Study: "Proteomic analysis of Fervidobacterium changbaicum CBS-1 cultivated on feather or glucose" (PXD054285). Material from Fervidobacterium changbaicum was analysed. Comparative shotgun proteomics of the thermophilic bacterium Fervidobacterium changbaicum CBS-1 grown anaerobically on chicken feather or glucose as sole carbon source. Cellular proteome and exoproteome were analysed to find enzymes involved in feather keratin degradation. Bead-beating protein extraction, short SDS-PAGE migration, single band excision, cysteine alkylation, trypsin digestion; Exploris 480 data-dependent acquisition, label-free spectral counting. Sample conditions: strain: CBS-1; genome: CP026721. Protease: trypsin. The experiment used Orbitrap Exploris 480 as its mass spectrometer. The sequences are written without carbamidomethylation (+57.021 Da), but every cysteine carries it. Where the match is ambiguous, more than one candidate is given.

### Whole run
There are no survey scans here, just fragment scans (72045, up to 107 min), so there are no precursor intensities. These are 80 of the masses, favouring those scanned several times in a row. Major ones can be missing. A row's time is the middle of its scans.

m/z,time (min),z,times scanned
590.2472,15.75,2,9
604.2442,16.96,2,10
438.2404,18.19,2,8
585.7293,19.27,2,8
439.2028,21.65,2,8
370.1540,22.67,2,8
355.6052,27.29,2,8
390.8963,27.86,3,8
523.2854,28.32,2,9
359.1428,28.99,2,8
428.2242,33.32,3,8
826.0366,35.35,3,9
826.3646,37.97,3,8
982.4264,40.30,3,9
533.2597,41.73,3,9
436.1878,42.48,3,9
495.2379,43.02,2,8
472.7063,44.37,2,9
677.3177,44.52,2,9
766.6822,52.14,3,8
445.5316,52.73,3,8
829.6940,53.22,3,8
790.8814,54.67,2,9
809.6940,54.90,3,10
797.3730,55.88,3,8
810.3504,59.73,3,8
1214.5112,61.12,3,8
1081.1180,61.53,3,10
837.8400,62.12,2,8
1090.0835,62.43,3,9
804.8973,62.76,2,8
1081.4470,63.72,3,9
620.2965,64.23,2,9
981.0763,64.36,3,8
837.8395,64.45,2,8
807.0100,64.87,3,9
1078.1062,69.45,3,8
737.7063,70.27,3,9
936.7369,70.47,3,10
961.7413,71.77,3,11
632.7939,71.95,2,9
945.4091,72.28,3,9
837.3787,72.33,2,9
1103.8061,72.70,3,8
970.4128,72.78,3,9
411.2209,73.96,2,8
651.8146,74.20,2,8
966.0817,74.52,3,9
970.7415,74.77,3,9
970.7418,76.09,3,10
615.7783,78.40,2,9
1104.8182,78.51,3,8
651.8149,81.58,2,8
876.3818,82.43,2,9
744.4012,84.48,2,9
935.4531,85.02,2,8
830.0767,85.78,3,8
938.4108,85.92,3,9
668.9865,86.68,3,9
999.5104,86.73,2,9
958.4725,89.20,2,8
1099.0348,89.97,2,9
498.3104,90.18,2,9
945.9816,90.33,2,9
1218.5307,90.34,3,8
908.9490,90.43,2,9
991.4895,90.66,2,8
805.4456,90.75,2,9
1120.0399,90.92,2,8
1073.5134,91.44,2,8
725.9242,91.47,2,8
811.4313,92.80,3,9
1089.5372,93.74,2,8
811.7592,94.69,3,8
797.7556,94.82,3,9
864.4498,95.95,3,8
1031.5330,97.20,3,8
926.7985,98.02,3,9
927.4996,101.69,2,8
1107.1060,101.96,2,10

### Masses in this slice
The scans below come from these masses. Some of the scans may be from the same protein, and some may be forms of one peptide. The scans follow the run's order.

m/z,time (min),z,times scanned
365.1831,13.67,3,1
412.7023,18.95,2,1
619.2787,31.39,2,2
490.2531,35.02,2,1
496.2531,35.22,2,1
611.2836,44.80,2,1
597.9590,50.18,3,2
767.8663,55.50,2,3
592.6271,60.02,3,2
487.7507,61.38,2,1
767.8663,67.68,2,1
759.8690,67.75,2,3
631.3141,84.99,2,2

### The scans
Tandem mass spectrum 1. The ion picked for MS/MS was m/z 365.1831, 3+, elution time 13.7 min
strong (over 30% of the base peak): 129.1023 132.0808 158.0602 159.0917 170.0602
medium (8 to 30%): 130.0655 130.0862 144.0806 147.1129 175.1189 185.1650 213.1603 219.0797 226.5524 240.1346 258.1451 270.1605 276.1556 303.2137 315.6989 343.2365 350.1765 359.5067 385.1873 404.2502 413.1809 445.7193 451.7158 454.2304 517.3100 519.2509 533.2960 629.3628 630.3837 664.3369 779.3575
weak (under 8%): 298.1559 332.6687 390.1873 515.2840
Matched peaks:
| m/z | ion |
|---|---|
| 147.1129 | y1 |
| 276.1556 | y2 |
| 404.2502 | y3 |
| 533.2960 | y4 |
| 664.3369 | y5 |
| 332.6687 | y5^2 |
| 779.3575 | y6 |
| 390.1873 | y6^2 |
| 454.2304 | y7^2 |
| 129.1023 | y1-H2O |
| 130.0862 | y1-NH3 |
| 258.1451 | y2-H2O |
| 130.0655 | y2-NH3^2 |
| 515.2840 | y4-H2O |
| 445.7193 | y7-NH3^2 |
| 298.1559 | b2-NH3 |
| 413.1809 | b3-NH3 |
| 359.5067 | prec-NH3^3 |
| 159.0917 | immonium W |
Top candidate: WKDMEKEK (0.99)

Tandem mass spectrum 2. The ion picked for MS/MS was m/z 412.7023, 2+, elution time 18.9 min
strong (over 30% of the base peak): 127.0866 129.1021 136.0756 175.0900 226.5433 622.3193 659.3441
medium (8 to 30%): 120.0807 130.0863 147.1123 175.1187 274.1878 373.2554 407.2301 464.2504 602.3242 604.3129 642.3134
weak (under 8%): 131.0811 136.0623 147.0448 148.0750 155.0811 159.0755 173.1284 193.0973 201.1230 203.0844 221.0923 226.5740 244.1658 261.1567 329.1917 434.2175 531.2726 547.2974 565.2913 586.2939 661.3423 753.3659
Matched peaks:
| m/z | ion |
|---|---|
| 147.1123 | y1 |
| 407.2301 | y3 |
| 464.2504 | y4 |
| 565.2913 | y5 |
| 622.3193 | y6 |
| 753.3659 | y7 |
| 203.0844 | b2 |
| 129.1021 | y1-H2O |
| 130.0863 | y1-NH3 |
| 547.2974 | y5-H2O |
| 604.3129 | y6-H2O |
| 175.0900 | a2 |
| 127.0866 | GP-CO internal |
| 131.0811 | GT-CO internal |
| 155.0811 | GP internal |
| 159.0755 | GT internal |
| 136.0756 | immonium Y |
Top candidate: AMGTGPYK (0.99)

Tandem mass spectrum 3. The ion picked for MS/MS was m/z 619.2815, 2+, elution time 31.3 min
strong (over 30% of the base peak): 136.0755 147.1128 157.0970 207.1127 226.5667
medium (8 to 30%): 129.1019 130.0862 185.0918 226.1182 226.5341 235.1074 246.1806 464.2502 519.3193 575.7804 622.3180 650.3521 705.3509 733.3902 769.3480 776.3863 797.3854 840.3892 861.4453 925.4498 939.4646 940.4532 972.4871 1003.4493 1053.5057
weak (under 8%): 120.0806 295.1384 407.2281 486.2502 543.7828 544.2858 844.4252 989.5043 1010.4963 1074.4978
Relative to scan 2, this peptide measures about 413.16 Da heavier. Shared peaks include scan 2's y1, y3, y4 and y6.
Matched peaks:
| m/z | ion |
|---|---|
| 147.1128 | y1 |
| 407.2281 | y3 |
| 464.2502 | y4 |
| 622.3180 | y6 |
| 769.3480 | y7 |
| 840.3892 | y8 |
| 1003.4493 | y9 |
| 1074.4978 | y10 |
| 235.1074 | b2 |
| 129.1019 | y1-H2O |
| 130.0862 | y1-NH3 |
| 705.3509 | y7-CH4SO |
| 1010.4963 | y10-CH4SO |
| 207.1127 | a2 |
| 136.0755 | immonium Y |
Top candidate: YAYAM[Oxidation]GTGPYK (0.99)

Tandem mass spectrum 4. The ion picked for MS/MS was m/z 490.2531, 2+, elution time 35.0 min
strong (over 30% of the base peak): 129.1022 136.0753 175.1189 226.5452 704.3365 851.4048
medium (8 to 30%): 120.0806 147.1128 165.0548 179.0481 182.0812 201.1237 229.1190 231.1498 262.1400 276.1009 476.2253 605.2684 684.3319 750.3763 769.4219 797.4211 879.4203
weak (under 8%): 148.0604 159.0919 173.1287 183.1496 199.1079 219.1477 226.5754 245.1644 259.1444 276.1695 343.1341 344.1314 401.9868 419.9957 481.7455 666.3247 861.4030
Matched peaks:
| m/z | ion |
|---|---|
| 175.1189 | y1 |
| 476.2253 | y3 |
| 605.2684 | y4 |
| 704.3365 | y5 |
| 851.4048 | y6 |
| 276.1695 | b2 |
| 259.1444 | b2-NH3 |
| 481.7455 | prec-NH3^2 |
| 120.0806 | immonium F |
| 159.0919 | immonium W |
Top candidate: KFVEWDR (0.99)

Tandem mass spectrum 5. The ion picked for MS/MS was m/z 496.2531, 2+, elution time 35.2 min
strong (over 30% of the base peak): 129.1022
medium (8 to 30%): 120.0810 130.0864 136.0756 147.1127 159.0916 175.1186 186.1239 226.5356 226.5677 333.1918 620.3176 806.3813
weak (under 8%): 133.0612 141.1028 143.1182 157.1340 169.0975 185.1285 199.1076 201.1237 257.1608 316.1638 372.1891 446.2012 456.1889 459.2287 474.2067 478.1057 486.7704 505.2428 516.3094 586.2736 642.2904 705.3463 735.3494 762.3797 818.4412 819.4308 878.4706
Matched peaks:
| m/z | ion |
|---|---|
| 147.1127 | y1 |
| 333.1918 | y2 |
| 620.3176 | y4 |
| 735.3494 | y5 |
| 806.3813 | y6 |
| 186.1239 | b2 |
| 257.1608 | b3 |
| 372.1891 | b4 |
| 129.1022 | y1-H2O |
| 130.0864 | y1-NH3 |
| 316.1638 | y2-NH3 |
| 459.2287 | y7-NH3^2 |
| 169.0975 | b2-NH3 |
| 642.2904 | b6-NH3 |
| 159.0916 | immonium W |
Top candidate: GKADTWWK (0.99)

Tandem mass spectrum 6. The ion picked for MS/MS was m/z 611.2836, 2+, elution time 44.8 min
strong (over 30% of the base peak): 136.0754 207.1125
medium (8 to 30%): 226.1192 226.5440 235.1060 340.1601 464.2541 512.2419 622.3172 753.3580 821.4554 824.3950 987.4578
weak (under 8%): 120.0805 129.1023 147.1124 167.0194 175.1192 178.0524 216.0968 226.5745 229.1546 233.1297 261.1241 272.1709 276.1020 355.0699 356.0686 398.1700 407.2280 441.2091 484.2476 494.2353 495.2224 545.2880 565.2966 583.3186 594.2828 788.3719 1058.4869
Compared with scan 3, the neutral mass is about 16.00 Da lighter. Shared peaks include that scan's b2, y1, y3, y4 and y6. Moved by the same mass: scan 3's y7 to 753.3580, y8 to 824.3950, y9 to 987.4578, y10 to 1058.4869.
Matched peaks:
| m/z | ion |
|---|---|
| 147.1124 | y1 |
| 407.2280 | y3 |
| 464.2541 | y4 |
| 565.2966 | y5 |
| 622.3172 | y6 |
| 753.3580 | y7 |
| 824.3950 | y8 |
| 987.4578 | y9 |
| 494.2353 | y9^2 |
| 1058.4869 | y10 |
| 235.1060 | b2 |
| 398.1700 | b3 |
| 129.1023 | y1-H2O |
| 207.1125 | a2 |
| 216.0968 | GTG internal |
| 233.1297 | PY-CO internal |
| 261.1241 | PY internal |
| 136.0754 | immonium Y |
Top candidate: YAYAMGTGPYK (0.99)

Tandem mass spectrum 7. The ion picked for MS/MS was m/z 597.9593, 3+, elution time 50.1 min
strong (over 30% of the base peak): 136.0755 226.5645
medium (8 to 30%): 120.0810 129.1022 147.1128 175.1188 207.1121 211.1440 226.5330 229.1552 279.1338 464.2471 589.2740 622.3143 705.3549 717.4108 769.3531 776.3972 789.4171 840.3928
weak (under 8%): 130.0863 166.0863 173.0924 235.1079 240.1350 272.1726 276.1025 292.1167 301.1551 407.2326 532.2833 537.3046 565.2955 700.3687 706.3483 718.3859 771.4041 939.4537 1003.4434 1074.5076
Against scan 3, this peptide measures about 554.31 Da heavier. Recurring here: that scan's y1, y3, y4, y6, y7, y8, y9 and y10. Moved by the same mass: scan 3's b2 to 789.4171 (b7 here).
Matched peaks:
| m/z | ion |
|---|---|
| 147.1128 | y1 |
| 407.2326 | y3 |
| 464.2471 | y4 |
| 565.2955 | y5 |
| 622.3143 | y6 |
| 769.3531 | y7 |
| 840.3928 | y8 |
| 1003.4434 | y9 |
| 1074.5076 | y10 |
| 173.0924 | b3^2 |
| 718.3859 | b6 |
| 789.4171 | b7 |
| 129.1022 | y1-H2O |
| 130.0863 | y1-NH3 |
| 705.3549 | y7-CH4SO |
| 776.3972 | y8-CH4SO |
| 939.4537 | y9-CH4SO |
| 240.1350 | b2-H2O |
| 537.3046 | b5-H2O |
| 700.3687 | b6-H2O |
| 771.4041 | b7-H2O |
| 207.1121 | YA-CO internal |
| 211.1440 | PL internal |
| 235.1079 | YA internal |
| 276.1025 | AM[Oxidation]G internal |
| 136.0755 | immonium Y |
Top candidate: EKSPLYAYAM[Oxidation]GTGPYK (0.99)

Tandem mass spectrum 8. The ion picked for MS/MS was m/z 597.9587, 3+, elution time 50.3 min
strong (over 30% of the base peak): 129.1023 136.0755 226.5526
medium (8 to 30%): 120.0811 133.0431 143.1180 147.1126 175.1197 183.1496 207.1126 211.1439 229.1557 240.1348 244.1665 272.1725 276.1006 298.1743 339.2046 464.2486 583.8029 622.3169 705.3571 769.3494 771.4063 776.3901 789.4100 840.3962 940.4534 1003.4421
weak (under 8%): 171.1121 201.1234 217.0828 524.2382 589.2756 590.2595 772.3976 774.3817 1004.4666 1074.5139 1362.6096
Same precursor as scan 7 and at about the same time. Shared peaks include that scan's b7, y1, y4, y6, y7, y8 and y9.
Matched peaks:
| m/z | ion |
|---|---|
| 147.1126 | y1 |
| 464.2486 | y4 |
| 622.3169 | y6 |
| 769.3494 | y7 |
| 840.3962 | y8 |
| 1003.4421 | y9 |
| 789.4100 | b7 |
| 129.1023 | y1-H2O |
| 705.3571 | y7-CH4SO |
| 776.3901 | y8-CH4SO |
| 240.1348 | b2-H2O |
| 771.4063 | b7-H2O |
| 772.3976 | b7-NH3 |
| 276.1006 | AM[Oxidation]G internal |
| 298.1743 | SPL internal |
| 136.0755 | immonium Y |
Top candidate: EKSPLYAYAM[Oxidation]GTGPYK (0.90)

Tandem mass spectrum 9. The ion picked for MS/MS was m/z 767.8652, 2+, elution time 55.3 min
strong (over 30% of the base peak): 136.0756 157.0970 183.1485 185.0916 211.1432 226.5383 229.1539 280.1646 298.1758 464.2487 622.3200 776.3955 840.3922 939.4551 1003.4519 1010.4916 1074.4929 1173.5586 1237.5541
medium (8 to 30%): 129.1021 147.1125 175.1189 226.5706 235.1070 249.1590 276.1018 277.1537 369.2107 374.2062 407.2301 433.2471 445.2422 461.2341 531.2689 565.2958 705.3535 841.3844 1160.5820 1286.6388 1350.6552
Against scan 8, the neutral mass is about 257.14 Da lighter. Recurring here: that scan's y1, y4, y6, y8 and y9.
Matched peaks:
| m/z | ion |
|---|---|
| 147.1125 | y1 |
| 407.2301 | y3 |
| 464.2487 | y4 |
| 565.2958 | y5 |
| 622.3200 | y6 |
| 840.3922 | y8 |
| 1003.4519 | y9 |
| 1074.4929 | y10 |
| 1237.5541 | y11 |
| 1350.6552 | y12 |
| 185.0916 | b2 |
| 298.1758 | b3 |
| 461.2341 | b4 |
| 129.1021 | y1-H2O |
| 705.3535 | y7-CH4SO |
| 776.3955 | y8-CH4SO |
| 939.4551 | y9-CH4SO |
| 1010.4916 | y10-CH4SO |
| 1173.5586 | y11-CH4SO |
| 1286.6388 | y12-CH4SO |
| 280.1646 | b3-H2O |
| 157.0970 | a2 |
| 433.2471 | a4 |
| 183.1485 | PL-CO internal |
| 211.1432 | PL internal |
| 235.1070 | YA internal |
| 249.1590 | LY-CO internal |
| 276.1018 | AM[Oxidation]G internal |
| 277.1537 | LY internal |
| 374.2062 | PLY internal |
| 445.2422 | PLYA internal |
| 136.0756 | immonium Y |
Top candidate: SPLYAYAM[Oxidation]GTGPYK (0.99)

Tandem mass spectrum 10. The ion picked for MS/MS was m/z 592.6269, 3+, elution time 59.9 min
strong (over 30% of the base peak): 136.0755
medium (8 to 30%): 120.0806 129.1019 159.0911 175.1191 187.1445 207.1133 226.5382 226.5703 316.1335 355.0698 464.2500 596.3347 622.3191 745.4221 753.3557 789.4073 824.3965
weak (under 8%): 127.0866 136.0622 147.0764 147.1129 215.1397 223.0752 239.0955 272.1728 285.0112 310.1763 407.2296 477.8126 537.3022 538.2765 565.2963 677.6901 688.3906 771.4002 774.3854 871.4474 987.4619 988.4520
Compared with scan 8, this peptide measures about 16.00 Da lighter. The peaks in common include scan 8's b7, y1, y4 and y6. Shifted by that mass: scan 8's y7 to 753.3557, y8 to 824.3965, y9 to 987.4619.
Matched peaks:
| m/z | ion |
|---|---|
| 147.1129 | y1 |
| 310.1763 | y2 |
| 407.2296 | y3 |
| 464.2500 | y4 |
| 565.2963 | y5 |
| 622.3191 | y6 |
| 753.3557 | y7 |
| 824.3965 | y8 |
| 987.4619 | y9 |
| 789.4073 | b7 |
| 129.1019 | y1-H2O |
| 147.0764 | y2-NH3^2 |
| 537.3022 | b5-H2O |
| 771.4002 | b7-H2O |
| 136.0755 | immonium Y |
Top candidate: EKSPLYAYAMGTGPYK (0.99)

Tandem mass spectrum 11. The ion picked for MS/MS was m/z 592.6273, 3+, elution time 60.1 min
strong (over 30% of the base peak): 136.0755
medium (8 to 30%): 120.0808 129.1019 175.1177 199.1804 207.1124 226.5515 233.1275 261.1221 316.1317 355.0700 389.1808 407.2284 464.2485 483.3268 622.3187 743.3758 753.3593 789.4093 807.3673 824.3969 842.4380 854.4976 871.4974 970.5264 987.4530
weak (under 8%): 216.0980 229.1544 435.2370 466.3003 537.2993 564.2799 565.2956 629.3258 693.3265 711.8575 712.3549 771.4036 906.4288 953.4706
The same precursor as scan 10 and at about the same time. Shared peaks include scan 10's b7, y3, y4, y5, y6, y7, y8 and y9.
Matched peaks:
| m/z | ion |
|---|---|
| 407.2284 | y3 |
| 464.2485 | y4 |
| 565.2956 | y5 |
| 622.3187 | y6 |
| 753.3593 | y7 |
| 824.3969 | y8 |
| 987.4530 | y9 |
| 789.4093 | b7 |
| 129.1019 | y1-H2O |
| 807.3673 | y8-NH3 |
| 537.2993 | b5-H2O |
| 771.4036 | b7-H2O |
| 216.0980 | GTG internal |
| 233.1275 | PY-CO internal |
| 261.1221 | PY internal |
| 136.0755 | immonium Y |
Top candidate: EKSPLYAYAMGTGPYK (0.90)

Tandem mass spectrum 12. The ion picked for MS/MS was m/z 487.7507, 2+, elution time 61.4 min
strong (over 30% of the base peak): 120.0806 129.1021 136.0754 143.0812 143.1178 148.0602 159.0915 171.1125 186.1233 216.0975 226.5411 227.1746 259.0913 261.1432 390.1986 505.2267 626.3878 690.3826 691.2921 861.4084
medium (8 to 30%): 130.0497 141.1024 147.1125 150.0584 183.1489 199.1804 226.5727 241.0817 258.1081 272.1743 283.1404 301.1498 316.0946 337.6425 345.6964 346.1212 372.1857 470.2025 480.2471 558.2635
Matched peaks:
| m/z | ion |
|---|---|
| 390.1986 | y4 |
| 505.2267 | y5 |
| 861.4084 | y8 |
| 171.1125 | b2 |
| 372.1857 | y4-H2O |
| 337.6425 | y6-NH3^2 |
| 143.1178 | a2 |
| 301.1498 | DGK internal |
| 159.0915 | immonium W |
Top candidate: LGLWDGKAD (0.99)

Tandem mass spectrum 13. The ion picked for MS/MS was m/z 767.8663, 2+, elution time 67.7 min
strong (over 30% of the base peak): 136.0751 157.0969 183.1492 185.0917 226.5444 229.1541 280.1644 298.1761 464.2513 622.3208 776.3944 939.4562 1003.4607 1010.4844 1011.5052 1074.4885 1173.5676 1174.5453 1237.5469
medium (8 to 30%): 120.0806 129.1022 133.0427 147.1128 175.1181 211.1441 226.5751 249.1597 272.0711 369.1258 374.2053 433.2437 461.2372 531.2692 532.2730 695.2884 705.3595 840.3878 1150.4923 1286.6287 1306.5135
The same precursor as scan 9, but 12 min later. Shared peaks include that scan's b4, y1, y4, y6, y8, y9, y10 and y11.
Matched peaks:
| m/z | ion |
|---|---|
| 147.1128 | y1 |
| 464.2513 | y4 |
| 622.3208 | y6 |
| 840.3878 | y8 |
| 1003.4607 | y9 |
| 1074.4885 | y10 |
| 1237.5469 | y11 |
| 185.0917 | b2 |
| 298.1761 | b3 |
| 461.2372 | b4 |
| 532.2730 | b5 |
| 129.1022 | y1-H2O |
| 705.3595 | y7-CH4SO |
| 776.3944 | y8-CH4SO |
| 939.4562 | y9-CH4SO |
| 280.1644 | b3-H2O |
| 157.0969 | a2 |
| 433.2437 | a4 |
| 183.1492 | PL-CO internal |
| 211.1441 | PL internal |
| 374.2053 | PLY internal |
| 136.0751 | immonium Y |
Top candidate: SPLYAYAM[Oxidation]GTGPYK (0.99)

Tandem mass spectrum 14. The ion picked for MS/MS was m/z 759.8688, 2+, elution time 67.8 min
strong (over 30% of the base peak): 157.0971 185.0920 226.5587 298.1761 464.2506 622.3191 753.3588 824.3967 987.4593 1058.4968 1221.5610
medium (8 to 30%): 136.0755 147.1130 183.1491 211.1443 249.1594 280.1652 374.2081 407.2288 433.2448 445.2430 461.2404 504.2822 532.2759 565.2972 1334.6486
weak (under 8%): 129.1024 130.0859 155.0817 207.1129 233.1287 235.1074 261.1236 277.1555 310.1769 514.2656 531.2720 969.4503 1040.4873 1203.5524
Compared with scan 9, the neutral mass is about 15.99 Da lighter. The peaks in common include scan 9's b2, b3, b4, y1, y3, y4, y5 and y6. Shifted by that mass: scan 9's y8 to 824.3967, y9 to 987.4593, y10 to 1058.4968, y11 to 1221.5610, y12 to 1334.6486.
Matched peaks:
| m/z | ion |
|---|---|
| 147.1130 | y1 |
| 310.1769 | y2 |
| 407.2288 | y3 |
| 464.2506 | y4 |
| 565.2972 | y5 |
| 622.3191 | y6 |
| 753.3588 | y7 |
| 824.3967 | y8 |
| 987.4593 | y9 |
| 1058.4968 | y10 |
| 1221.5610 | y11 |
| 1334.6486 | y12 |
| 185.0920 | b2 |
| 298.1761 | b3 |
| 461.2404 | b4 |
| 532.2759 | b5 |
| 129.1024 | y1-H2O |
| 130.0859 | y1-NH3 |
| 969.4503 | y9-H2O |
| 1040.4873 | y10-H2O |
| 1203.5524 | y11-H2O |
| 280.1652 | b3-H2O |
| 514.2656 | b5-H2O |
| 157.0971 | a2 |
| 433.2448 | a4 |
| 504.2822 | a5 |
| 155.0817 | GP internal |
| 183.1491 | PL-CO internal |
| 207.1129 | YA-CO internal |
| 211.1443 | PL internal |
| 233.1287 | PY-CO internal |
| 235.1074 | YA internal |
| 249.1594 | LY-CO internal |
| 261.1236 | PY internal |
| 277.1555 | LY internal |
| 374.2081 | PLY internal |
| 445.2430 | PLYA internal |
| 136.0755 | immonium Y |
Top candidate: SPLYAYAMGTGPYK (0.99)

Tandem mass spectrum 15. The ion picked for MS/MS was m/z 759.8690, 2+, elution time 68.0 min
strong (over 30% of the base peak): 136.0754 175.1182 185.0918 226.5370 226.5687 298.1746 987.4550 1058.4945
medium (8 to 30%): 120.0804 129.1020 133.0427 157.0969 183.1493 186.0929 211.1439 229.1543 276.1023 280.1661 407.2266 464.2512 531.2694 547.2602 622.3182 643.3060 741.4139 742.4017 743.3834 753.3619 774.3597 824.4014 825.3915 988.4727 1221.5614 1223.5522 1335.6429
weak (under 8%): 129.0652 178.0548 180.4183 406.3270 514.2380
Same precursor as scan 14 and at about the same time. Shared peaks include scan 14's y3, y4, y6, y7, y8, y9, y10 and y11.
Matched peaks:
| m/z | ion |
|---|---|
| 407.2266 | y3 |
| 464.2512 | y4 |
| 622.3182 | y6 |
| 753.3619 | y7 |
| 824.4014 | y8 |
| 987.4550 | y9 |
| 1058.4945 | y10 |
| 1221.5614 | y11 |
| 185.0918 | b2 |
| 298.1746 | b3 |
| 129.1020 | y1-H2O |
| 280.1661 | b3-H2O |
| 157.0969 | a2 |
| 136.0754 | immonium Y |
| 186.0929 | b2 iso1 |
Top candidate: SPLYAYAMGTGPYK (0.99)

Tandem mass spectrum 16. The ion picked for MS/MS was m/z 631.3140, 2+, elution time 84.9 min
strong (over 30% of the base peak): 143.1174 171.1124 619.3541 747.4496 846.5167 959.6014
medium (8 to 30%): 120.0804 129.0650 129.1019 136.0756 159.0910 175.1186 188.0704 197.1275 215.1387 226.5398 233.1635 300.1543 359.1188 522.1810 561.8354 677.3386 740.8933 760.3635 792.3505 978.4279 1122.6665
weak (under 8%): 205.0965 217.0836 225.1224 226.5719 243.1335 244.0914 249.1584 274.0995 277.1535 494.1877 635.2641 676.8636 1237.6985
Matched peaks:
| m/z | ion |
|---|---|
| 205.0965 | y1 |
| 792.3505 | y7 |
| 978.4279 | y8 |
| 171.1124 | b2 |
| 143.1174 | a2 |
| 159.0910 | immonium W |
Top candidate: LGLWDGKADTW (0.99)

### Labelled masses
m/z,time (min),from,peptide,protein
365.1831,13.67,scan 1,WKDMEKEK,ABC transporter substrate-binding protein (A0ABX5QTY2)
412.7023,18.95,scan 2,AMGTGPYK,ABC transporter substrate-binding protein (A0ABX5QTY2)
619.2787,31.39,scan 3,YAYAM[Oxidation]GTGPYK,ABC transporter substrate-binding protein (A0ABX5QTY2)
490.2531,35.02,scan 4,KFVEWDR,ABC transporter substrate-binding protein (A0ABX5QTY2)
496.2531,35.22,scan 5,GKADTWWK,ABC transporter substrate-binding protein (A0ABX5QTY2)
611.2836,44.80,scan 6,YAYAMGTGPYK,ABC transporter substrate-binding protein (A0ABX5QTY2)
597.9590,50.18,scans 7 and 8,EKSPLYAYAM[Oxidation]GTGPYK,ABC transporter substrate-binding protein (A0ABX5QTY2)
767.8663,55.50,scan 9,SPLYAYAM[Oxidation]GTGPYK,ABC transporter substrate-binding protein (A0ABX5QTY2)
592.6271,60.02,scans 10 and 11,EKSPLYAYAMGTGPYK,ABC transporter substrate-binding protein (A0ABX5QTY2)
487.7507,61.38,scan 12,LGLWDGKAD,ABC transporter substrate-binding protein (A0ABX5QTY2)
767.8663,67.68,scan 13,SPLYAYAM[Oxidation]GTGPYK,ABC transporter substrate-binding protein (A0ABX5QTY2)
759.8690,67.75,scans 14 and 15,SPLYAYAMGTGPYK,ABC transporter substrate-binding protein (A0ABX5QTY2)
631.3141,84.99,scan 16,LGLWDGKADTW,ABC transporter substrate-binding protein (A0ABX5QTY2)

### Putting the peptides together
- Scans 1, 2, 3, 4, 5, 6, 7, 8, 9, 10, 11, 12, 13, 14, 15 and 16: 9 peptides of ABC transporter substrate-binding protein (CBS1_09695, A0ABX5QTY2). These scans cover residues 225-265 of its 616 residues.